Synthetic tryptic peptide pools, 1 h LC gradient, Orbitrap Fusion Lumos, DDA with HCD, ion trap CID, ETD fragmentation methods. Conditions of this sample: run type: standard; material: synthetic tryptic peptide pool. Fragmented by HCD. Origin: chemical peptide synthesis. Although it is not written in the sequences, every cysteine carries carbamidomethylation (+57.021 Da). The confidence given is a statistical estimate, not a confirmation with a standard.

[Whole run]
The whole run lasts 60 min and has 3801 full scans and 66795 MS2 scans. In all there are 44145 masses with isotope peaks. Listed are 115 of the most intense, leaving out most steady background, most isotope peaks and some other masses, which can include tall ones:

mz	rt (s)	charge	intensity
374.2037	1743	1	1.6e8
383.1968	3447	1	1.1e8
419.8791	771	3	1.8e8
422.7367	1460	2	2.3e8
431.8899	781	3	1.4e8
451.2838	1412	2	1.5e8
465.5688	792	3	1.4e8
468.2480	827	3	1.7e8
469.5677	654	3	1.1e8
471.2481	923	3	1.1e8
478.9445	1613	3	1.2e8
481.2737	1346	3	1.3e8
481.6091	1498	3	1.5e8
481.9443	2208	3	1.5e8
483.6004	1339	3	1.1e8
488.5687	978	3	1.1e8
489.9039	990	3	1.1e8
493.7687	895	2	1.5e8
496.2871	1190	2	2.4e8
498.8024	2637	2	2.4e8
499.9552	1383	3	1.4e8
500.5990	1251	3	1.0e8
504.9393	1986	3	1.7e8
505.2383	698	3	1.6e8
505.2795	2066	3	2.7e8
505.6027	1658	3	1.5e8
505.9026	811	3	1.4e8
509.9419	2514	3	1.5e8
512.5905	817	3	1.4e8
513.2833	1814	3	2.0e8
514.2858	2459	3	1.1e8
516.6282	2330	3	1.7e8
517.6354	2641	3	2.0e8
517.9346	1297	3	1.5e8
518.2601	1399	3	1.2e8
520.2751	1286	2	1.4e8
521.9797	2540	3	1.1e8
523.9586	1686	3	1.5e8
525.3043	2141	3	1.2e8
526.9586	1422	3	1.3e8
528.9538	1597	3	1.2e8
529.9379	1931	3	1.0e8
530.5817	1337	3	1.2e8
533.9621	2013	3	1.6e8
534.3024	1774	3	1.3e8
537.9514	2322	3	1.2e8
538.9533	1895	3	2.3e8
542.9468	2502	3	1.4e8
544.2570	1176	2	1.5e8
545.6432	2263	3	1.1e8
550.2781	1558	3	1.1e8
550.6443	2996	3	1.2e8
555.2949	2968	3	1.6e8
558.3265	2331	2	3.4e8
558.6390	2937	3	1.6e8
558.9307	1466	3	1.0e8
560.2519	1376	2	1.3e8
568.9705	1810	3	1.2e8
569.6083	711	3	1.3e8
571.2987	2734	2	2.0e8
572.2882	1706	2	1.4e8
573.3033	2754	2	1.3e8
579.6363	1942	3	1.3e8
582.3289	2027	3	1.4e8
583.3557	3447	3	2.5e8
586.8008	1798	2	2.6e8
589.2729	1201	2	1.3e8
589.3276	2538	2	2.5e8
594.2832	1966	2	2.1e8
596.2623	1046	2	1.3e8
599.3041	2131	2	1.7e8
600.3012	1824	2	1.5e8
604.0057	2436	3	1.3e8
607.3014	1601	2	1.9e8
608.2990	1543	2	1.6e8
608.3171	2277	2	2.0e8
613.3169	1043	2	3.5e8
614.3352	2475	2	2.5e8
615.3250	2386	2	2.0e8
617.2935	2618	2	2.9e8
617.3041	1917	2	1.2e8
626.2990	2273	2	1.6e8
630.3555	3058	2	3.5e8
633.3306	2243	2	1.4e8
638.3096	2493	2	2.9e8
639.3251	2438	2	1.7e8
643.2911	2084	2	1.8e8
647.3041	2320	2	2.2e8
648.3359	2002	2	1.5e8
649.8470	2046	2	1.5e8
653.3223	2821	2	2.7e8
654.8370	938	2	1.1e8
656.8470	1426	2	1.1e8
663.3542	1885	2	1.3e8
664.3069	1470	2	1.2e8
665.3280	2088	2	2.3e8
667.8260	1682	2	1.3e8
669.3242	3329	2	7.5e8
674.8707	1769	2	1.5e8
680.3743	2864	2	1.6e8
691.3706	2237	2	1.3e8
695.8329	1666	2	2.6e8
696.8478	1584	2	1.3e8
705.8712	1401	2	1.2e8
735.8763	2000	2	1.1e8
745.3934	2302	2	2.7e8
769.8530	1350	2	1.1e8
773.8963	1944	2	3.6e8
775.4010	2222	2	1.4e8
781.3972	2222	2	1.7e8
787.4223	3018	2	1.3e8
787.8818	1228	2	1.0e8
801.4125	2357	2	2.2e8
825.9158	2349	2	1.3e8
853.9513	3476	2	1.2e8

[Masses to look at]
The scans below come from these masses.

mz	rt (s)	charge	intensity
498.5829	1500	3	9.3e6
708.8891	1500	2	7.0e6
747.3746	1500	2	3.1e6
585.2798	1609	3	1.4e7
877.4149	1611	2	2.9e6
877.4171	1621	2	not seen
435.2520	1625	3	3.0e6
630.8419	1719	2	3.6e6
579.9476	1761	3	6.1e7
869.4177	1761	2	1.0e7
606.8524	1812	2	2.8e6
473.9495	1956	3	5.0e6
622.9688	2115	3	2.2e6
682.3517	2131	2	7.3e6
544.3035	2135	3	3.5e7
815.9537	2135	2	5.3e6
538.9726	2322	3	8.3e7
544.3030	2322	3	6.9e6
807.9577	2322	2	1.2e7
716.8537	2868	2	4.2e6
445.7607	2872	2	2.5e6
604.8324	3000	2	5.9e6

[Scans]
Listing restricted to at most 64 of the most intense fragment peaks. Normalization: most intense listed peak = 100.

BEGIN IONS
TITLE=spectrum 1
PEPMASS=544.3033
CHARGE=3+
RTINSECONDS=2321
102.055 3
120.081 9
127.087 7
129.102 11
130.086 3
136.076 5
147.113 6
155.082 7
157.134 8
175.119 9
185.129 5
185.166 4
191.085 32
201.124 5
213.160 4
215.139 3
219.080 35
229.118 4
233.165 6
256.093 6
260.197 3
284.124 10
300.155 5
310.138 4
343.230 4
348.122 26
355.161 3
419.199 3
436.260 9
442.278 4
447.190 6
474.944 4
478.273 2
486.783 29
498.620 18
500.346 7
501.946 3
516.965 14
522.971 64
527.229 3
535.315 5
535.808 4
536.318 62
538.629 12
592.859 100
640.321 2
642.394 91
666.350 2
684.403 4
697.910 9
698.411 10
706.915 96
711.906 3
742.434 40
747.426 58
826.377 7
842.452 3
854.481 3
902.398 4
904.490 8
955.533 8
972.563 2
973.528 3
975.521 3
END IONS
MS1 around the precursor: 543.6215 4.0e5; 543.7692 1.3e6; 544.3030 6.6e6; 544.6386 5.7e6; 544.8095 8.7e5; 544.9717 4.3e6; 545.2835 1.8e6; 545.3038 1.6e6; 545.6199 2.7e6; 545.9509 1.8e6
Proposed sequence: M[+15.9949]AEVLVTGEQLRLR
Est. probability: 99%
Peaks accounted for:
mz,ion
592.86,y10++
706.92,y12++
642.39,y11++
522.97,precursor-CH4SO+++
536.32,y9++
742.43,y13++
219.08,b2
191.09,a2
486.78,y8++
348.12,b3
538.63,precursor-NH3+++
698.41,y12-H2O++ iso1
284.12,b3-CH4SO
175.12,y1
697.91,y12-H2O++
436.26,y7++
955.53,y8-NH3
155.08,b2-CH4SO
447.19,b4
300.16,internal-AEV
201.12,internal-VT
213.16,internal-VL
185.17,internal-VL-CO
229.12,internal-EV
343.23,y5++
102.06,immonium E
854.48,y7-NH3
419.20,a4
478.27,y8-NH3++
972.56,y8

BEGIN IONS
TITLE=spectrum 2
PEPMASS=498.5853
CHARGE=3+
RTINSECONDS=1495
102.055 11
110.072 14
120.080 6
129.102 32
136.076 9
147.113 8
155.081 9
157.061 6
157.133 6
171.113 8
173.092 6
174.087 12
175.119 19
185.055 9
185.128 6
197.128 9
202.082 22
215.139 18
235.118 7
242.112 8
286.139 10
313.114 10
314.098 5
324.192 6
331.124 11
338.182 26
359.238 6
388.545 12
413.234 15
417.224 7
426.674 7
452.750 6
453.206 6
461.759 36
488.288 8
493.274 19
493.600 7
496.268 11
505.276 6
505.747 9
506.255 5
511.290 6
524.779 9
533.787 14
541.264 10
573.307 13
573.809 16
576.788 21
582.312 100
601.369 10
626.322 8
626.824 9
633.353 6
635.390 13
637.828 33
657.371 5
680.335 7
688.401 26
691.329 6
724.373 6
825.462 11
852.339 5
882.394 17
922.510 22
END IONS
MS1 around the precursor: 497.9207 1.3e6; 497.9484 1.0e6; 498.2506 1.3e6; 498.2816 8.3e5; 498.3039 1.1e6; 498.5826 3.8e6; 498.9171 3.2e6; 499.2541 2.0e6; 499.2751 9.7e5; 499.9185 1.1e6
Proposed sequence: NSEPGSPHSLEALR
Est. probability: 99%
Peaks accounted for:
mz,ion
582.31,y11++
461.76,y8++
637.83,y12-H2O++
688.40,y6
338.18,internal-HSL
922.51,y8
202.08,b2
175.12,y1
573.81,y11-H2O++ iso1
413.23,y7++
533.79,y10++
110.07,immonium H
573.31,y11-H2O++
388.55,y11+++
174.09,a2
102.06,immonium E
825.46,y7
331.12,b3
496.27,y9-H2O++
313.11,b3-H2O
601.37,y5
155.08,internal-PG
185.06,b2-NH3
524.78,y10-H2O++
242.11,internal-PGS
488.29,y4
235.12,internal-PH
359.24,y3
505.28,y9++
185.13,internal-AL
452.75,y8-H2O++
157.13,internal-AL-CO
314.10,b3-NH3

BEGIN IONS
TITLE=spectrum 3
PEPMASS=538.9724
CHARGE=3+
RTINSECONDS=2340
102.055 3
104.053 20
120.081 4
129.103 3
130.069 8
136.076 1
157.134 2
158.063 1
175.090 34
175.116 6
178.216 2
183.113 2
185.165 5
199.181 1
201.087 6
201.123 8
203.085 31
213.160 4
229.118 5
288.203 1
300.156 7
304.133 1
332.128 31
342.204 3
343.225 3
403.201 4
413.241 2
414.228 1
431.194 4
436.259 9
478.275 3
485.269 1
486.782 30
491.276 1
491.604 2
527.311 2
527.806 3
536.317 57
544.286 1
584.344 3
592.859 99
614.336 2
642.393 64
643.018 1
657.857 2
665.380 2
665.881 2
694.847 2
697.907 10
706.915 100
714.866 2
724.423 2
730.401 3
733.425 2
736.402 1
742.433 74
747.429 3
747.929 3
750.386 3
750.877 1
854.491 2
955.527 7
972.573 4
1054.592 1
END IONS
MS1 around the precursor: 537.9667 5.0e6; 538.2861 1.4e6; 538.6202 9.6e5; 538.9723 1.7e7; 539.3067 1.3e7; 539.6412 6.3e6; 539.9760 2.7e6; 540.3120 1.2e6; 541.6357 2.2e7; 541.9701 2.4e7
Against scan 1, the neutral mass is about 15.99 Da lighter. Shared peaks include scan 1's y5++, y7++, y8++, y9++, y10++, y11++, y12++ and y13++. Shifted by that mass: that scan's b2 to 203.09, b3 to 332.13, b4 to 431.19.
Proposed sequence: MAEVLVTGEQLRLR
Est. probability: 99%
Peaks accounted for:
mz,ion
706.92,y12++
592.86,y10++
742.43,y13++
642.39,y11++
536.32,y9++
175.09,a2
203.09,b2
332.13,b3
486.78,y8++
104.05,immonium M
697.91,y12-H2O++
436.26,y7++
201.12,internal-VT
300.16,internal-AEV
955.53,y8-NH3
175.12,y1
201.09,internal-AE
229.12,internal-EV
185.17,internal-VL-CO
431.19,b4
403.20,a4
213.16,internal-VL
342.20,internal-EVL
584.34,y10-NH3++
102.06,immonium E
527.81,y9-NH3++
478.28,y8-NH3++
343.23,y5++
733.43,y13-H2O++
413.24,internal-AEVL
183.11,internal-VT-H2O
527.31,y9-H2O++
854.49,y7-NH3
304.13,a3
1054.59,y9-NH3
288.20,y2

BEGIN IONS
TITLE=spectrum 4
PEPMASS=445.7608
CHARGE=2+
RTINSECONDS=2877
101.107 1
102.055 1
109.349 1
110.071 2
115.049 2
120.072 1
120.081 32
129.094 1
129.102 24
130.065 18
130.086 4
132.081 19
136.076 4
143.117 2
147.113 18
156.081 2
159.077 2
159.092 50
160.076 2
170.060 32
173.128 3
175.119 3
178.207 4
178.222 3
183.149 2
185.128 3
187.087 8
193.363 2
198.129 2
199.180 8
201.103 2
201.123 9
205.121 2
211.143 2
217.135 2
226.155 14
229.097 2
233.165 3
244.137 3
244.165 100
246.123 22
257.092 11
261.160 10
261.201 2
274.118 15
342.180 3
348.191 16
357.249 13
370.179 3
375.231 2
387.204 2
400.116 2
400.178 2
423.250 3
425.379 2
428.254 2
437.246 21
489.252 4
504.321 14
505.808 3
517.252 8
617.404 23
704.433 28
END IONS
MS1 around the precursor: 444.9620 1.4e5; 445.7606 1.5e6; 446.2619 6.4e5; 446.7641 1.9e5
Proposed sequence: WSLFLPK
Est. probability: 99%
Peaks accounted for:
mz,ion
244.17,y2
159.09,immonium W
120.08,immonium F
704.43,y6
129.10,y1-H2O
617.40,y5
246.12,a2
437.25,precursor-NH3++
147.11,y1
348.19,internal-SLF
274.12,b2
226.16,y2-H2O
504.32,y4
357.25,y3
261.16,internal-LF
201.12,internal-SL
130.09,y1-NH3
173.13,internal-SL-CO
233.17,internal-LF-CO
183.15,internal-LP-CO
211.14,internal-LP
387.20,b3
101.11,immonium K

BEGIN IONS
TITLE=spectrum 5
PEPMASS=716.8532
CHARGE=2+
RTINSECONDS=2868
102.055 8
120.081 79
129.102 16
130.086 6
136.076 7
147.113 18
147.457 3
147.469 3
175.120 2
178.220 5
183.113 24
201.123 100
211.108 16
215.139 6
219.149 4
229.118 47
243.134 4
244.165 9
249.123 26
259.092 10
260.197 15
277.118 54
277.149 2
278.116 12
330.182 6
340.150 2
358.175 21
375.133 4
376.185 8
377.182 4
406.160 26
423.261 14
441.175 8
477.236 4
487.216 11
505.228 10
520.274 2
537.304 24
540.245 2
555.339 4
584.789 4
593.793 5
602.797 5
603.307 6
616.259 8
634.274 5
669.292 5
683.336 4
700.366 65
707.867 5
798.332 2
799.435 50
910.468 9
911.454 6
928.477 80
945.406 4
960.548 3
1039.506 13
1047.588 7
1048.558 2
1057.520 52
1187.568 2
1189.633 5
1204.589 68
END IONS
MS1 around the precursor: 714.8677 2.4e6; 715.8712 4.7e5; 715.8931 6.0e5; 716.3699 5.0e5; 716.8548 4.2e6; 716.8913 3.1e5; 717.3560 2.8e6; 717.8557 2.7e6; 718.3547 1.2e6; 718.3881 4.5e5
Proposed sequence: EVFEEVYNYLK
Est. probability: 99%
Peaks accounted for:
mz,ion
201.12,a2
928.48,y7
120.08,immonium F
1204.59,y9
700.37,y5
277.12,internal-FE
1057.52,y8
799.44,y6
229.12,b2
249.12,internal-FE-CO
406.16,internal-FEE
537.30,y4
358.18,b3-H2O
147.11,y1
211.11,b2-H2O
129.10,y1-H2O
260.20,y2
423.26,y3
1039.51,y8-H2O
278.12,internal-YN
487.22,b4-H2O
259.09,internal-EE
505.23,b4
910.47,y7-H2O
441.18,internal-YNY
616.26,b5-H2O
376.19,b3
102.06,a1
136.08,immonium Y
911.45,y7-NH3
603.31,y9++ iso1
130.09,y1-NH3
634.27,b5
602.80,y9++
593.79,y9-H2O++
477.24,a4
683.34,y5-NH3
377.18,internal-VYN
520.27,y4-NH3
540.25,internal-VYNY
1187.57,y9-NH3

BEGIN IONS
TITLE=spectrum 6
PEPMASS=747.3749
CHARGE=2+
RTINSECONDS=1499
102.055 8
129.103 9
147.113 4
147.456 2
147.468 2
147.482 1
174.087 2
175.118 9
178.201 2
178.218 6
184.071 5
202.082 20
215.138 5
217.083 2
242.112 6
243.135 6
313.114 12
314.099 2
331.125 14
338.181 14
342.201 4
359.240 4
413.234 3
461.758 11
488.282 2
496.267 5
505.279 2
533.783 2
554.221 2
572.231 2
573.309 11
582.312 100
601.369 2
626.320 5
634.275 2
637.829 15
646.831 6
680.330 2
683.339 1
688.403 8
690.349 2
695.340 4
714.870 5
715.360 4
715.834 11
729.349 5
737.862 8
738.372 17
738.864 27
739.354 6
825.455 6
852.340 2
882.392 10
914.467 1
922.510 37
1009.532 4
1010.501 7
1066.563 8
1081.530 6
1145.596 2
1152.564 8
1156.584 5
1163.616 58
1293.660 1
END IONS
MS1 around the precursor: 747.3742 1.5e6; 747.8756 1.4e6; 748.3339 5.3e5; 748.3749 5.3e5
The same neutral mass as scan 2, at another charge and at about the same time. Recurring here: that scan's y6, y7, y7++, y8, y8++, y9++, y10++ and y11++.
Proposed sequence: NSEPGSPHSLEALR
Est. probability: 99%
Peaks accounted for:
mz,ion
582.31,y11++
1163.62,y11
922.51,y8
738.86,precursor-NH3++
202.08,b2
738.37,precursor-H2O++
637.83,y12-H2O++
338.18,internal-HSL
331.13,b3
313.11,b3-H2O
573.31,y11-H2O++
461.76,y8++
175.12,y1
688.40,y6
102.06,immonium E
1066.56,y10
242.11,internal-PGS
243.14,internal-LE
646.83,y12++
739.35,precursor-NH3++ iso1
825.46,y7
184.07,b2-H2O
215.14,internal-LE-CO
496.27,y9-H2O++
359.24,y3
413.23,y7++
690.35,y13++
533.78,y10++
601.37,y5
505.28,y9++
1145.60,y11-H2O
554.22,b6-H2O
572.23,b6
174.09,a2
314.10,b3-NH3
488.28,y4
217.08,internal-SE

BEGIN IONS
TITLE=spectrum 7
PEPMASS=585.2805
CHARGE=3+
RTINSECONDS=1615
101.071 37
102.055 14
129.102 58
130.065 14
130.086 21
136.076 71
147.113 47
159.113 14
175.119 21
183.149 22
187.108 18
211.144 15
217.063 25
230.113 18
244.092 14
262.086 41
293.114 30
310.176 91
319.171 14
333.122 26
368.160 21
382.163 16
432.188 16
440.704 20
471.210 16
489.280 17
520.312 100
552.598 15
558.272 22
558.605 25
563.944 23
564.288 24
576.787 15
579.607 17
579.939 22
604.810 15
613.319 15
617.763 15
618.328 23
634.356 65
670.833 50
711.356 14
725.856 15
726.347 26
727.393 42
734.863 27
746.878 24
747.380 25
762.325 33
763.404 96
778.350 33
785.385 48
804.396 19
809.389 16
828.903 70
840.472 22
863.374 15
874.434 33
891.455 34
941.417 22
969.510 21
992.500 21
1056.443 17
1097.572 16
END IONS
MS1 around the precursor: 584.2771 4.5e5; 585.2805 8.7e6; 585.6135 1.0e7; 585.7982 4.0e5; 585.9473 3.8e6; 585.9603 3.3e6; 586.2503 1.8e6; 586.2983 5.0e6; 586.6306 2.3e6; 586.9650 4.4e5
Proposed sequence: M[+15.9949]NAKWDTQENPIYK
Est. probability: 99%
Peaks accounted for:
mz,ion
520.31,y4
763.40,y6
310.18,y2
136.08,immonium Y
634.36,y5
129.10,y1-H2O
147.11,y1
262.09,b2
101.07,immonium Q
891.46,y7
874.43,y7-NH3
762.33,b6
333.12,b3
747.38,y12++ iso1
564.29,precursor-CH4SO+++ iso1
746.88,y12++
563.94,precursor-CH4SO+++
579.94,precursor-NH3+++ iso1
183.15,internal-PI-CO
130.09,y1-NH3
992.50,y8
230.11,internal-TQ
579.61,precursor-NH3+++
432.19,b7++
617.76,b10++
211.14,internal-PI
863.37,b7
102.06,immonium E
244.09,internal-EN
711.36,y11++
Likely interfering peptide: VSTQDQQEIYNFKR, 3+, precursor 585.96. Ions: y1 175.12, b2 187.11, y5 727.39, y6 840.47, y7 969.51, y8 1097.57

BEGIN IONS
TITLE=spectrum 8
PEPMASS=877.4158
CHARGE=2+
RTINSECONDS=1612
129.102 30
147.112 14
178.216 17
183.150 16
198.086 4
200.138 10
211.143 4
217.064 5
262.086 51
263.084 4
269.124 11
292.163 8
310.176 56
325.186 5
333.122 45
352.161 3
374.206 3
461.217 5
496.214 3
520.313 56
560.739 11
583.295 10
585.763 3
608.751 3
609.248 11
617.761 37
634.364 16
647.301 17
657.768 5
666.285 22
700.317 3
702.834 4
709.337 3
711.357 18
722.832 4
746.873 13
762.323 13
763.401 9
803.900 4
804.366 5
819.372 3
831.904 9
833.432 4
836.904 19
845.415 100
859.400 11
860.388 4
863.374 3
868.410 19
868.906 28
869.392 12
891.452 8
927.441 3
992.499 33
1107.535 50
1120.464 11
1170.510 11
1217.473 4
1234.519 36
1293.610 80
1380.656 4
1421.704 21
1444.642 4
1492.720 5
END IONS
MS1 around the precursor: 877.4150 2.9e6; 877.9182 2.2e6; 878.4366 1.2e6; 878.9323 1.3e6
The same neutral mass as scan 7, at another charge and at about the same time. Recurring here: that scan's y2, y4, y5, y6, y7, y8, y11++ and y12++.
Proposed sequence: M[+15.9949]NAKWDTQENPIYK
Est. probability: 99%
Peaks accounted for:
mz,ion
845.42,precursor-CH4SO++
1293.61,y10
520.31,y4
310.18,y2
262.09,b2
1107.54,y9
333.12,b3
617.76,b10++
1234.52,b10
992.50,y8
129.10,y1-H2O
868.91,precursor-NH3++
666.29,b11++
1421.70,y11
868.41,precursor-H2O++
711.36,y11++
647.30,b5
634.36,y5
183.15,internal-PI-CO
147.11,y1
746.87,y12++
762.32,b6
609.25,b10-NH3++
1120.46,b9
560.74,b9++
1170.51,b10-CH4SO
269.12,b3-CH4SO
200.14,internal-AK
583.30,b5-CH4SO
763.40,y6
891.45,y7
292.16,y2-H2O
1492.72,y12
657.77,b11-NH3++
804.37,b13++
461.22,b4
325.19,internal-NPI
198.09,b2-CH4SO
211.14,internal-PI
722.83,b12++
1444.64,b12
803.90,y13++
702.83,y11-NH3++
1380.66,b12-CH4SO
263.08,b2 iso1
1217.47,b10-NH3
863.37,b7
927.44,b8-CH4SO
374.21,internal-PIY
608.75,b10-H2O++
496.21,b8++

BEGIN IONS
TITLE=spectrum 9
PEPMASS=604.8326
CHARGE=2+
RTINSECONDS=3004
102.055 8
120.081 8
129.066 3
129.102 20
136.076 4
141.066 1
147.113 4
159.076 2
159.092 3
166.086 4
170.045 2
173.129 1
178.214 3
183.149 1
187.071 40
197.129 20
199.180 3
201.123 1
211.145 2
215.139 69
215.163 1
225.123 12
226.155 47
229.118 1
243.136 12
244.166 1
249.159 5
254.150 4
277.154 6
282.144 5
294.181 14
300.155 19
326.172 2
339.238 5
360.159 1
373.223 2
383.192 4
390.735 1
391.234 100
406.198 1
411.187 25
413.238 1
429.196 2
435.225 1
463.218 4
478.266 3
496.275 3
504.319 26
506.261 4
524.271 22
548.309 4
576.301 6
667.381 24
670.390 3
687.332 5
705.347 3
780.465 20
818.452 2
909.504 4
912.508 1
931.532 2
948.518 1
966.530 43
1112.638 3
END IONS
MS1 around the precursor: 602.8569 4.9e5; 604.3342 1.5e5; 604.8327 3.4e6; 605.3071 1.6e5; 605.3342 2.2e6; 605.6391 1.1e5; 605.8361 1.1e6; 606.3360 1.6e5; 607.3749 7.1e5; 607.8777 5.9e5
Proposed sequence: EIGELYLPKF
Est. probability: 99%
Peaks accounted for:
mz,ion
391.23,y3
215.14,a2
226.16,internal-PK
966.53,y8
187.07,internal-GE
504.32,y4
411.19,b4-H2O
667.38,y5
524.27,b5-H2O
780.47,y6
300.16,b3
294.18,y2
243.14,b2
225.12,b2-H2O
120.08,immonium F
102.06,a1
277.15,y2-NH3
687.33,b6-H2O
282.14,b3-H2O
339.24,internal-LPK
136.08,immonium Y
463.22,internal-GELY
909.50,y7
166.09,y1
705.35,b6
159.08,internal-GE-CO
211.15,internal-LP
429.20,b4
373.22,y3-H2O
413.24,internal-IGEL
390.74,y6++
948.52,y8-H2O
183.15,internal-LP-CO
406.20,internal-ELY

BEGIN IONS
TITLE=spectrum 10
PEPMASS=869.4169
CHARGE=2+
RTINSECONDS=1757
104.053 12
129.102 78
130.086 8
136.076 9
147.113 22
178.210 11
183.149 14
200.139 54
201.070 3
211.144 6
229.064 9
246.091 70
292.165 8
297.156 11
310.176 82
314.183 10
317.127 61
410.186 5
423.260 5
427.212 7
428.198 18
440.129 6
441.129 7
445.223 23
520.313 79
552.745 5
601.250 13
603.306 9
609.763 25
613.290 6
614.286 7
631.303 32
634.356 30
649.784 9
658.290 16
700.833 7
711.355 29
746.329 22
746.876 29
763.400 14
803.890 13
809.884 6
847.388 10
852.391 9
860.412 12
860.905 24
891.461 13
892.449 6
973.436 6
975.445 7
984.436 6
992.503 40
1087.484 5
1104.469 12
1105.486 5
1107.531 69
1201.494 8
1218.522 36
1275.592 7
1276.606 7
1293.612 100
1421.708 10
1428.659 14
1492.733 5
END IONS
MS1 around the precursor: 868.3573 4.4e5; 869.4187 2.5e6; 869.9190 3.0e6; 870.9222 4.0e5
Relative to scan 8, the neutral mass is about 16.00 Da lighter. Recurring here: that scan's y8, y9, y10, y11, y11++, y12, y12++ and y13++. Shifted by that mass: scan 8's b2 to 246.09, b3 to 317.13, b4 to 445.22, b5 to 631.30, b6 to 746.33.
Proposed sequence: MNAKWDTQENPIYK
Est. probability: 99%
Peaks accounted for:
mz,ion
1293.61,y10
310.18,y2
520.31,y4
129.10,y1-H2O
246.09,b2
1107.53,y9
317.13,b3
200.14,internal-AK
992.50,y8
1218.52,b10
631.30,b5
634.36,y5
711.36,y11++
746.88,y12++
609.76,b10++
860.91,precursor-NH3++
445.22,b4
147.11,y1
746.33,b6
428.20,b4-NH3
658.29,b11++
1428.66,b12
763.40,y6
183.15,internal-PI-CO
891.46,y7
803.89,y13++
601.25,b10-NH3++
860.41,precursor-H2O++
104.05,immonium M
1104.47,b9
1421.71,y11
314.18,internal-NAK
136.08,immonium Y
603.31,a5
229.06,b2-NH3
130.09,y1-NH3
1201.49,b10-NH3
292.17,y2-H2O
427.21,b4-H2O
1276.61,y10-H2O iso1
1275.59,y10-H2O
613.29,b5-H2O
211.14,internal-PI
1492.73,y12
423.26,y3
552.75,b9++
1105.49,b9 iso1

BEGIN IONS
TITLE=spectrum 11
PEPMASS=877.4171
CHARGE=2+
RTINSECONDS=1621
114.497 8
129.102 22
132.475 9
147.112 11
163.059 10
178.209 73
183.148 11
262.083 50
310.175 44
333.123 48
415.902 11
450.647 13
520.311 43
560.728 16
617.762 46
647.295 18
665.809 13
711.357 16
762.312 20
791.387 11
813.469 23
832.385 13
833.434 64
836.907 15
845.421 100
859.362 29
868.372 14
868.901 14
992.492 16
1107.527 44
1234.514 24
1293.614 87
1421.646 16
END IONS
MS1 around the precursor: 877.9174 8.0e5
The same neutral mass as scan 7, at another charge and at about the same time. Shared peaks include scan 7's b3, b6, b10++, y1, y2, y4, y8 and y11++.
Proposed sequence: M[+15.9949]NAKWDTQENPIYK
Est. probability: 99%
Peaks accounted for:
mz,ion
845.42,precursor-CH4SO++
1293.61,y10
262.08,b2
333.12,b3
617.76,b10++
310.18,y2
1107.53,y9
520.31,y4
1234.51,b10
129.10,y1-H2O
762.31,b6
647.30,b5
711.36,y11++
992.49,y8
560.73,b9++
868.90,precursor-NH3++
147.11,y1

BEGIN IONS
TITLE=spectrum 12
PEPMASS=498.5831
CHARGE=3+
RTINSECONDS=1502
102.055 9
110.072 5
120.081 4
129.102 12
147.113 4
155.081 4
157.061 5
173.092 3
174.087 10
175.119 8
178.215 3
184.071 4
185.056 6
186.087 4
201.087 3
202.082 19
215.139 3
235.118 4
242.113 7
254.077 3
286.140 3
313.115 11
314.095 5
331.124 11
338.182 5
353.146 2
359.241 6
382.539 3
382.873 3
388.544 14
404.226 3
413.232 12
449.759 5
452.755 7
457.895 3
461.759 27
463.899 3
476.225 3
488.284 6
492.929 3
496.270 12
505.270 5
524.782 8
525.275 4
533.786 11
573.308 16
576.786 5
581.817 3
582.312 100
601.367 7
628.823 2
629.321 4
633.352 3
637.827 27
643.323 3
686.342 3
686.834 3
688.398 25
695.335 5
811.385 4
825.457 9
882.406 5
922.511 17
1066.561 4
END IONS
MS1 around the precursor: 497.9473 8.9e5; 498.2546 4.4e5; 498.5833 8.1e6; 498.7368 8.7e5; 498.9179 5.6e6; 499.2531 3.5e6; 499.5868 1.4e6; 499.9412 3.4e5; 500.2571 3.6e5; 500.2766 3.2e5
Same precursor as scan 2 and at about the same time. The peaks in common include that scan's y7, y7++, y8, y8++, y9++, y10++, y11++ and y11+++.
Proposed sequence: NSEPGSPHSLEALR
Est. probability: 99%
Peaks accounted for:
mz,ion
582.31,y11++
461.76,y8++
637.83,y12-H2O++
688.40,y6
202.08,b2
922.51,y8
573.31,y11-H2O++
388.54,y11+++
496.27,y9-H2O++
413.23,y7++
331.12,b3
533.79,y10++
313.12,b3-H2O
174.09,a2
102.06,immonium E
825.46,y7
175.12,y1
524.78,y10-H2O++
452.76,y8-H2O++
242.11,internal-PGS
601.37,y5
185.06,b2-NH3
359.24,y3
488.28,y4
505.27,y9++
110.07,immonium H
338.18,internal-HSL
314.10,b3-NH3
525.28,y10-NH3++
155.08,internal-PG
235.12,internal-PH
184.07,b2-H2O
1066.56,y10
173.09,internal-EA-CO
476.23,internal-PGSPH
404.23,y7-H2O++
201.09,internal-EA

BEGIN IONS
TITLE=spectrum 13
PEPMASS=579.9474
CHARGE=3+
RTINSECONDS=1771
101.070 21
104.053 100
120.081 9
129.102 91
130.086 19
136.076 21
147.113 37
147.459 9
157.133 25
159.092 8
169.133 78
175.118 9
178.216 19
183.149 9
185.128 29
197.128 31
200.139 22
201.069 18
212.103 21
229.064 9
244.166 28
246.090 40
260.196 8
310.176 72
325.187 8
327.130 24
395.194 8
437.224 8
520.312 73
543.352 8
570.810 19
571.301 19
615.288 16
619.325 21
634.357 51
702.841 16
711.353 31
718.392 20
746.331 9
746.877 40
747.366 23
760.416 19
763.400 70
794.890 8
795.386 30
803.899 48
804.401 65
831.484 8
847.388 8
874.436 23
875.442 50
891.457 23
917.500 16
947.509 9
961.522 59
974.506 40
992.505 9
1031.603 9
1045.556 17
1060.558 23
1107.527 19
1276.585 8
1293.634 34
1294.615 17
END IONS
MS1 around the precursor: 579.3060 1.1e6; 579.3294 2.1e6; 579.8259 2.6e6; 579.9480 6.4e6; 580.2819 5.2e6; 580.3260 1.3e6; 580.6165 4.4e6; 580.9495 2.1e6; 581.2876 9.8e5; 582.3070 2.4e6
The same neutral mass as scan 10, at another charge and at about the same time. Recurring here: that scan's y5, y6, y7, y8, y9, y11++, y12++ and y13++.
Proposed sequence: MNAKWDTQENPIYK
Est. probability: 99%
Peaks accounted for:
mz,ion
104.05,immonium M
129.10,y1-H2O
520.31,y4
310.18,y2
763.40,y6
804.40,y13++ iso1
634.36,y5
803.90,y13++
246.09,b2
746.88,y12++
974.51,y8-H2O
147.11,y1
711.35,y11++
795.39,y13-NH3++
891.46,y7
874.44,y7-NH3
200.14,internal-AK
136.08,immonium Y
212.10,internal-NP
101.07,immonium Q
130.09,y1-NH3
1107.53,y9
702.84,y11-NH3++
229.06,b2-NH3
992.51,y8
746.33,b6
1276.59,y10-NH3
437.22,y7-H2O++
794.89,y13-H2O++
159.09,immonium W
325.19,internal-NPI
847.39,b7

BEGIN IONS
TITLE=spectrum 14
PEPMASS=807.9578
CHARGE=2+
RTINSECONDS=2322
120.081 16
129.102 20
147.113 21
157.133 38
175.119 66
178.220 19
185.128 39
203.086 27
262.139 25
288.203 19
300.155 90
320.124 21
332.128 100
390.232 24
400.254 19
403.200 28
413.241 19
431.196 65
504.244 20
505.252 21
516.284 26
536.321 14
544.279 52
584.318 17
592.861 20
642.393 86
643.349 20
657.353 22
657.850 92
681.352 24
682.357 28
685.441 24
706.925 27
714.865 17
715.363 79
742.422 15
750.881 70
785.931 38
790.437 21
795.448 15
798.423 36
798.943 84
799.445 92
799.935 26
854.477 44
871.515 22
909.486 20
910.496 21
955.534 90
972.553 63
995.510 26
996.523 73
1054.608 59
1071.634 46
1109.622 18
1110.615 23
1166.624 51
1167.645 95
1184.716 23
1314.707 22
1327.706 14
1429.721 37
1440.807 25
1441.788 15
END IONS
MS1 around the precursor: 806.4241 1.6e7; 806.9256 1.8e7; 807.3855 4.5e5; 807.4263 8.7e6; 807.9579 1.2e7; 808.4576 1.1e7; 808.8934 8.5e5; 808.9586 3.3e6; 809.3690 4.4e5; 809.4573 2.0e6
Same neutral mass as scan 3, in a different charge state and at about the same time. The peaks in common include that scan's b4, y1, y2, y9++, y10++, y11++, y12++ and y13++.
Proposed sequence: MAEVLVTGEQLRLR
Est. probability: 99%
Peaks accounted for:
mz,ion
332.13,b3
799.45,precursor-NH3++
955.53,y8-NH3
642.39,y11++
798.94,precursor-H2O++
175.12,y1
431.20,b4
972.55,y8
1054.61,y9-NH3
544.28,b5
1071.63,y9
854.48,y7-NH3
403.20,a4
203.09,b2
706.93,y12++
799.94,precursor-NH3++ iso1
516.28,a5
1440.81,b13
685.44,y5
1184.72,y10
871.52,y7
592.86,y10++
643.35,b6
413.24,internal-AEVL
288.20,y2
1441.79,b13 iso1
742.42,y13++
1327.71,b12
536.32,y9++
Likely interfering peptide: IADFGLSNLYQKDK, 2+, precursor 806.42. Ions: y1 147.11, b2 185.13, y2 262.14, b3 300.16, y3 390.23, b5 504.24, y5 681.35, y8 995.51

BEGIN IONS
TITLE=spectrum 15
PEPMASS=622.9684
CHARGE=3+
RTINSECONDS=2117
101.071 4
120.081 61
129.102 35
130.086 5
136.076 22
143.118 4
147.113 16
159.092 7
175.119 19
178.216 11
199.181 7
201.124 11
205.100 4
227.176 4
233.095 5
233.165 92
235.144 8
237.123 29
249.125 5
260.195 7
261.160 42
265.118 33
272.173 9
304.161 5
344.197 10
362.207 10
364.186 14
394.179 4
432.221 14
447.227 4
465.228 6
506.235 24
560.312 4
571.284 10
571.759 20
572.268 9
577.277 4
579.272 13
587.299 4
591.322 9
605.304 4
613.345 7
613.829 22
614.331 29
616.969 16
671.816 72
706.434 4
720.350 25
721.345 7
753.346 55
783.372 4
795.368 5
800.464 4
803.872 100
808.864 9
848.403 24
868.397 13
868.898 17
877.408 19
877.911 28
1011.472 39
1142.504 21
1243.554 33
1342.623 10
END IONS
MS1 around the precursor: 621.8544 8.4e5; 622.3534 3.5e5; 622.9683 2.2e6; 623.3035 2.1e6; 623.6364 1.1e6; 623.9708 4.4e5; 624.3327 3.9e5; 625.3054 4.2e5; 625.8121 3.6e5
Proposed sequence: LFTYVTMYQCKQER
Est. probability: 99%
Peaks accounted for:
mz,ion
803.87,y12++
233.17,a2
671.82,y10++
120.08,immonium F
753.35,y11++
261.16,b2
1011.47,y7
265.12,internal-TY
1243.55,y9
237.12,internal-TY-CO
877.91,y13++ iso1
720.35,y5
506.24,y7++
848.40,y6
136.08,immonium Y
1142.50,y8
571.76,y8++
877.41,y13++
175.12,y1
868.90,y13-NH3++
616.97,precursor-H2O+++
432.22,y3
364.19,internal-TYV
868.40,y13-H2O++
201.12,internal-VT
362.21,b3
344.20,b3-H2O
1342.62,y10
572.27,y8++ iso1
721.35,y5 iso1
465.23,internal-TYVT
233.10,internal-TM
249.13,internal-FT
304.16,y2
205.10,internal-TM-CO
101.07,immonium Q
560.31,y4

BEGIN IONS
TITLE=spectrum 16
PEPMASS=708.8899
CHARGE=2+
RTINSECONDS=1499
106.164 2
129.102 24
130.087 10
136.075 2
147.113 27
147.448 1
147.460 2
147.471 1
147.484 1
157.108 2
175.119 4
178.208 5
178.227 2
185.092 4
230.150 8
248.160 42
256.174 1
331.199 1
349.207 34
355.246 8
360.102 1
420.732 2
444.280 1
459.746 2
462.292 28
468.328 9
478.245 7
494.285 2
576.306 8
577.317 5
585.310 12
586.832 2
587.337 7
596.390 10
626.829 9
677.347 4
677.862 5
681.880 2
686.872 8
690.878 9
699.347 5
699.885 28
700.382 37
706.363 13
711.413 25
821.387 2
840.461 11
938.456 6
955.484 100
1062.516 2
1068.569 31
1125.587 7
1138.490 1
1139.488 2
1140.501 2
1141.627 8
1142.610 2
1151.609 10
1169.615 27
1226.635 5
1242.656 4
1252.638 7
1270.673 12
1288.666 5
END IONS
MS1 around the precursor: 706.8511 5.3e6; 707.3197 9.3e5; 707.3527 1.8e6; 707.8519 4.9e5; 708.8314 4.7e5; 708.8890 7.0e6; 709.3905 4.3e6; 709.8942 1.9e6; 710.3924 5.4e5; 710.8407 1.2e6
Proposed sequence: RVVLQDEDITTK
Est. probability: 99%
Peaks accounted for:
mz,ion
955.48,b8
248.16,y2
700.38,precursor-NH3++
349.21,y3
1068.57,b9
699.89,precursor-H2O++
462.29,y4
147.11,y1
1169.62,b10
711.41,b6
129.10,y1-H2O
706.36,y6
1270.67,b11
585.31,b10++
840.46,b7
1151.61,b10-H2O
596.39,b5
130.09,y1-NH3
626.83,b11-H2O++
468.33,b4
355.25,b3
230.15,y2-H2O
576.31,b10-H2O++
1141.63,a10
478.25,b8++
1252.64,b11-H2O
938.46,b8-NH3
577.32,y5
1242.66,y11-H2O
1062.52,y9
821.39,y7
420.73,b7++
331.20,y3-H2O
444.28,y4-H2O
360.10,internal-DED
256.17,b2

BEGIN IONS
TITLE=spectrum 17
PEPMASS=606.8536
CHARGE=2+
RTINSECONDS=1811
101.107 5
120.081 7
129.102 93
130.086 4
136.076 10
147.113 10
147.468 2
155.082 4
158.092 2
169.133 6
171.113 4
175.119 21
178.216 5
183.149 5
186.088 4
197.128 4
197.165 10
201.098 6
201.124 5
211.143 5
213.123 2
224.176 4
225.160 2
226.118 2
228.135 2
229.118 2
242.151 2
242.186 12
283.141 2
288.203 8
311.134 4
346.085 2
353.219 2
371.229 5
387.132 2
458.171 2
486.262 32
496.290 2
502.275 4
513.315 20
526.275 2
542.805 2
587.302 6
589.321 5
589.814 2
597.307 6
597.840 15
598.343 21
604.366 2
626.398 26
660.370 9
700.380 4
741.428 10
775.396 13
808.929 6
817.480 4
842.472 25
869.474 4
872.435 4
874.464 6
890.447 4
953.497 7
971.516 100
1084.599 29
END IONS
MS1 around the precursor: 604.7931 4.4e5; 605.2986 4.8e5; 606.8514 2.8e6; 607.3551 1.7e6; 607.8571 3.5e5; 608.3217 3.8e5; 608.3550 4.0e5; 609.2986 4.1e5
Proposed sequence: KIETDLPQIR
Est. probability: 99%
Peaks accounted for:
mz,ion
971.52,y8
486.26,y8++
1084.60,y9
626.40,y5
842.47,y7
598.34,precursor-NH3++
175.12,y1
513.32,y4
597.84,precursor-H2O++
242.19,b2
741.43,y6
288.20,y2
953.50,y8-H2O
587.30,b5
371.23,b3
101.11,a1
183.15,internal-LP-CO
211.14,internal-LP
201.12,internal-DL-CO
224.18,b2-H2O
225.16,b2-NH3
226.12,internal-PQ
158.09,y1-NH3
229.12,internal-DL
542.81,y9++
353.22,b3-H2O
242.15,internal-QI
496.29,y4-NH3

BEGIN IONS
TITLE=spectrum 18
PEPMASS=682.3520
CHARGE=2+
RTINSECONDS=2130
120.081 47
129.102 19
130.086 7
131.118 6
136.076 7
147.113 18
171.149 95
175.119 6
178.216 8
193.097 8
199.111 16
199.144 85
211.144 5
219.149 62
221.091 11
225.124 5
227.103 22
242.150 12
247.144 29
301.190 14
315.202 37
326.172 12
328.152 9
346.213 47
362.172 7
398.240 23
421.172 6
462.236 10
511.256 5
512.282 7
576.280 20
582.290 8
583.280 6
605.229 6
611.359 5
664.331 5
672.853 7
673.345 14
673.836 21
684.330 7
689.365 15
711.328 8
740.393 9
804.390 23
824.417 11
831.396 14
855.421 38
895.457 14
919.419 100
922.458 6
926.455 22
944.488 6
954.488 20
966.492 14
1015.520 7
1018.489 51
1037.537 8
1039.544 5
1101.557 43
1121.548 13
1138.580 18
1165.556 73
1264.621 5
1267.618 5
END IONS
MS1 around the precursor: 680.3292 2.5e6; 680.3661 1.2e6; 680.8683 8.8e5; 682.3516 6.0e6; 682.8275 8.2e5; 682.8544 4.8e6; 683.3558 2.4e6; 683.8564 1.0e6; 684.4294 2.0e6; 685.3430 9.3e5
Proposed sequence: VVFVDDLNM[+15.9949]PAK
Est. probability: 99%
Peaks accounted for:
mz,ion
919.42,y8
171.15,a2
199.14,b2
1165.56,y10
219.15,internal-VF-CO
1018.49,y9
120.08,immonium F
346.21,b3
1101.56,y10-CH4SO
855.42,y8-CH4SO
315.20,y3
247.14,internal-VF
804.39,y7
398.24,y4-CH4SO
673.84,precursor-NH3++
576.28,y5
954.49,y9-CH4SO
129.10,y1-H2O
147.11,y1
689.37,y6
673.35,precursor-H2O++
462.24,y4
740.39,y7-CH4SO
512.28,y5-CH4SO
130.09,y1-NH3
362.17,internal-FVD
583.28,y10++
1264.62,y11

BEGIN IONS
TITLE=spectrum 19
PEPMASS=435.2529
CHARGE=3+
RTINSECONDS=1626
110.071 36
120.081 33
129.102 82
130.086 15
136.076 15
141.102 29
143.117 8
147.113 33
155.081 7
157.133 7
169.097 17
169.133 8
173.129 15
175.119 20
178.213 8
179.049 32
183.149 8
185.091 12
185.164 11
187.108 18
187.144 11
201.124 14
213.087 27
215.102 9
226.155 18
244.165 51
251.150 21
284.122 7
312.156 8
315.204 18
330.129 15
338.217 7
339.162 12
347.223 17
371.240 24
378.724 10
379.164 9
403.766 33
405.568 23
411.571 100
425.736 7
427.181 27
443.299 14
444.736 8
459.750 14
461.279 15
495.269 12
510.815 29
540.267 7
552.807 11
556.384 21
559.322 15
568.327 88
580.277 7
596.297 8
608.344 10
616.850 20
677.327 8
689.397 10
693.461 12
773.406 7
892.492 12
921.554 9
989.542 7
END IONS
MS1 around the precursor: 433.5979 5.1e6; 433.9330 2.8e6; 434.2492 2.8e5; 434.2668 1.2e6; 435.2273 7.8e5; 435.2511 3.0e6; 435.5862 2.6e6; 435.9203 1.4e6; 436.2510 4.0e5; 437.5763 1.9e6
Proposed sequence: APDVDLHLKAPK
Est. probability: 99%
Peaks accounted for:
mz,ion
411.57,y11+++
568.33,y10++
129.10,y1-H2O
244.17,y2
110.07,immonium H
147.11,y1
403.77,y7++
141.10,a2
510.82,y9++
213.09,internal-PD
427.18,internal-PDVD
556.38,y5
251.15,internal-LH
616.85,y11++
187.11,internal-DV-CO
226.16,y2-H2O
315.20,y3
347.22,y6++
169.10,b2
330.13,internal-DVD
130.09,y1-NH3
559.32,y10-H2O++
461.28,y8++
443.30,y4
495.27,b9++
185.09,internal-PD-CO
608.34,y11-NH3++
921.55,y8
215.10,internal-DV
677.33,internal-PDVDLH
312.16,internal-PDV
540.27,internal-PDVDL
989.54,b9
284.12,b3

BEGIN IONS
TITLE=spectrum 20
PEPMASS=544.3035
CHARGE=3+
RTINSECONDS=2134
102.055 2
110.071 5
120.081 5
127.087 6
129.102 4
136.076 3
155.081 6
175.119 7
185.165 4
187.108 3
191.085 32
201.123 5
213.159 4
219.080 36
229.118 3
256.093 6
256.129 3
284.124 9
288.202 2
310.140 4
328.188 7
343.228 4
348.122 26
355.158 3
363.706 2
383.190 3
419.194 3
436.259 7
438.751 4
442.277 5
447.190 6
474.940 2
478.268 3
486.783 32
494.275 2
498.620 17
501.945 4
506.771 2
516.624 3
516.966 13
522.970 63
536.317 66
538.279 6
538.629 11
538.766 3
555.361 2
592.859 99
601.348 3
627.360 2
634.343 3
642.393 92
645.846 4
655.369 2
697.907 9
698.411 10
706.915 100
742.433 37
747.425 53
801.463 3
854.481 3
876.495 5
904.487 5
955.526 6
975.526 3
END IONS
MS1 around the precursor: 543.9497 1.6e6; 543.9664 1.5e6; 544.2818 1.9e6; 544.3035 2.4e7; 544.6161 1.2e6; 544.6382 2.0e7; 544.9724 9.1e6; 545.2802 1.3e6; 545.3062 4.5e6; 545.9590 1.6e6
The same precursor as scan 1, but 3 min earlier. The peaks in common include scan 1's y5++, y7++, y8++, y9++, y10++, y11++, y12++ and y13++.
Proposed sequence: M[+15.9949]AEVLVTGEQLRLR
Est. probability: 99%
Peaks accounted for:
mz,ion
706.92,y12++
592.86,y10++
642.39,y11++
536.32,y9++
522.97,precursor-CH4SO+++
742.43,y13++
219.08,b2
191.09,a2
486.78,y8++
348.12,b3
538.63,precursor-NH3+++
698.41,y12-H2O++ iso1
284.12,b3-CH4SO
697.91,y12-H2O++
436.26,y7++
175.12,y1
155.08,b2-CH4SO
955.53,y8-NH3
447.19,b4
201.12,internal-VT
213.16,internal-VL
185.17,internal-VL-CO
343.23,y5++
383.19,b4-CH4SO
229.12,internal-EV
478.27,y8-NH3++
419.19,a4
854.48,y7-NH3
102.06,immonium E
288.20,y2

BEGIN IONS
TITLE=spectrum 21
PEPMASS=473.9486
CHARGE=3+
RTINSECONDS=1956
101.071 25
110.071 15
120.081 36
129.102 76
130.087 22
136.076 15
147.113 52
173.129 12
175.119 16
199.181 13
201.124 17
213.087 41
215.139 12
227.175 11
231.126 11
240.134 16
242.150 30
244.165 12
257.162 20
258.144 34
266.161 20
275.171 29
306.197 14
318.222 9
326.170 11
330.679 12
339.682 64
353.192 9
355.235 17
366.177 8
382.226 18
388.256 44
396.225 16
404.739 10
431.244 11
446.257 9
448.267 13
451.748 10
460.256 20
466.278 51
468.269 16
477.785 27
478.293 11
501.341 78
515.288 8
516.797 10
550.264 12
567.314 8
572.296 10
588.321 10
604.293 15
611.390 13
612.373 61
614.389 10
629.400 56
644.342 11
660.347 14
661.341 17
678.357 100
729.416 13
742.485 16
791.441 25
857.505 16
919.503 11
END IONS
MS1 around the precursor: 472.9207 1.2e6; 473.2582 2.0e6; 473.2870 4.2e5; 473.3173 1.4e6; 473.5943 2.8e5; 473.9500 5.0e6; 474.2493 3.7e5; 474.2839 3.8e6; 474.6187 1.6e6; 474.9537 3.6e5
Proposed sequence: KHSLPDIQLLQK
Est. probability: 99%
Peaks accounted for:
mz,ion
678.36,b6
501.34,y4
129.10,y1-H2O
339.68,b6++
612.37,y5-NH3
629.40,y5
147.11,y1
466.28,b4
388.26,y3
213.09,internal-PD
258.14,y2-NH3
242.15,internal-IQ
275.17,y2
477.79,y8++
791.44,b7
101.07,immonium Q
130.09,y1-NH3
460.26,b8++
257.16,y2-H2O
266.16,b2
201.12,internal-SL
355.24,internal-IQL
857.51,y7
742.49,y6
468.27,precursor-NH3+++
396.23,b7++
110.07,immonium H
660.35,b6-H2O
199.18,internal-LL-CO
448.27,b4-H2O
173.13,internal-SL-CO
330.68,b6-H2O++
478.29,y8++ iso1
326.17,internal-LPD
919.50,b8
227.18,internal-LL
431.24,y11+++
516.80,b9++
353.19,b3
567.31,internal-PDIQL

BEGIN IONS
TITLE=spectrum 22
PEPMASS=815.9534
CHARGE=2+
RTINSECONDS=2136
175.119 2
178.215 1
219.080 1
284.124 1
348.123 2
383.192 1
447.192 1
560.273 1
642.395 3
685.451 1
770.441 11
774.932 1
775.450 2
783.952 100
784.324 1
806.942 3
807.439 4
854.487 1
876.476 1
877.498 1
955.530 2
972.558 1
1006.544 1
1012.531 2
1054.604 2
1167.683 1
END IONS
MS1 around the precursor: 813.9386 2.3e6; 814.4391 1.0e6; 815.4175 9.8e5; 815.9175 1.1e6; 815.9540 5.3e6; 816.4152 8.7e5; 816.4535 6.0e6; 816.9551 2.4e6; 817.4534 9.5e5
Same neutral mass as scan 20, at another charge and at about the same time. Shared peaks include that scan's b2, b3, b4, y1 and y11++.
Proposed sequence: M[+15.9949]AEVLVTGEQLRLR
Est. probability: 99%
Peaks accounted for:
mz,ion
783.95,precursor-CH4SO++
807.44,precursor-NH3++
806.94,precursor-H2O++
642.40,y11++
175.12,y1
955.53,y8-NH3
1054.60,y9-NH3
348.12,b3
219.08,b2
972.56,y8
854.49,y7-NH3
383.19,b4-CH4SO
284.12,b3-CH4SO
1167.68,y10-NH3
447.19,b4
685.45,y5
560.27,b5

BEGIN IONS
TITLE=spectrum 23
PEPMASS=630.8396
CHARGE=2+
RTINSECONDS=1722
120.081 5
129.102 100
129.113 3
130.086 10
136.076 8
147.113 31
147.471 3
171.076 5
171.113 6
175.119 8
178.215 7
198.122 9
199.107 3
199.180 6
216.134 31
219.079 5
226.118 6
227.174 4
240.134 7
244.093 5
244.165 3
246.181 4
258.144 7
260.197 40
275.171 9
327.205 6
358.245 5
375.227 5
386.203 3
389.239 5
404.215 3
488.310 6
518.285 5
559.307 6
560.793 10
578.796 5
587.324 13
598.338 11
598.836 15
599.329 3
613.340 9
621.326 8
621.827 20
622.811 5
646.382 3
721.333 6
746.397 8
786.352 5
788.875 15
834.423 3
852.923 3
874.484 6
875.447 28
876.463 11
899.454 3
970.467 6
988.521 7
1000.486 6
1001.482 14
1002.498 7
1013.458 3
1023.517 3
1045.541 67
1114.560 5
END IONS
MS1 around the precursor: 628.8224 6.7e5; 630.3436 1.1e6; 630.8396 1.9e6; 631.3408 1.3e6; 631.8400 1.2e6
Proposed sequence: unidentified

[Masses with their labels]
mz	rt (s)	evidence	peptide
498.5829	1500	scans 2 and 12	NSEPGSPHSLEALR
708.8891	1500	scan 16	RVVLQDEDITTK
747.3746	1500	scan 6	NSEPGSPHSLEALR
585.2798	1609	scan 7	M[+15.9949]NAKWDTQENPIYK
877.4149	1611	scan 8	M[+15.9949]NAKWDTQENPIYK
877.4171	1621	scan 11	M[+15.9949]NAKWDTQENPIYK
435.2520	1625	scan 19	APDVDLHLKAPK
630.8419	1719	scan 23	unassigned
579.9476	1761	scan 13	MNAKWDTQENPIYK
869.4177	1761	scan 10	MNAKWDTQENPIYK
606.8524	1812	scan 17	KIETDLPQIR
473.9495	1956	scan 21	KHSLPDIQLLQK
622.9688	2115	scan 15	LFTYVTMYQCKQER
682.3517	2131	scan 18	VVFVDDLNM[+15.9949]PAK
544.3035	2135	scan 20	M[+15.9949]AEVLVTGEQLRLR
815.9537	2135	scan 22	M[+15.9949]AEVLVTGEQLRLR
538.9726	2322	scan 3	MAEVLVTGEQLRLR
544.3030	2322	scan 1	M[+15.9949]AEVLVTGEQLRLR
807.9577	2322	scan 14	MAEVLVTGEQLRLR
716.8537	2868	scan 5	EVFEEVYNYLK
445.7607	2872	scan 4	WSLFLPK
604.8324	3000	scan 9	EIGELYLPKF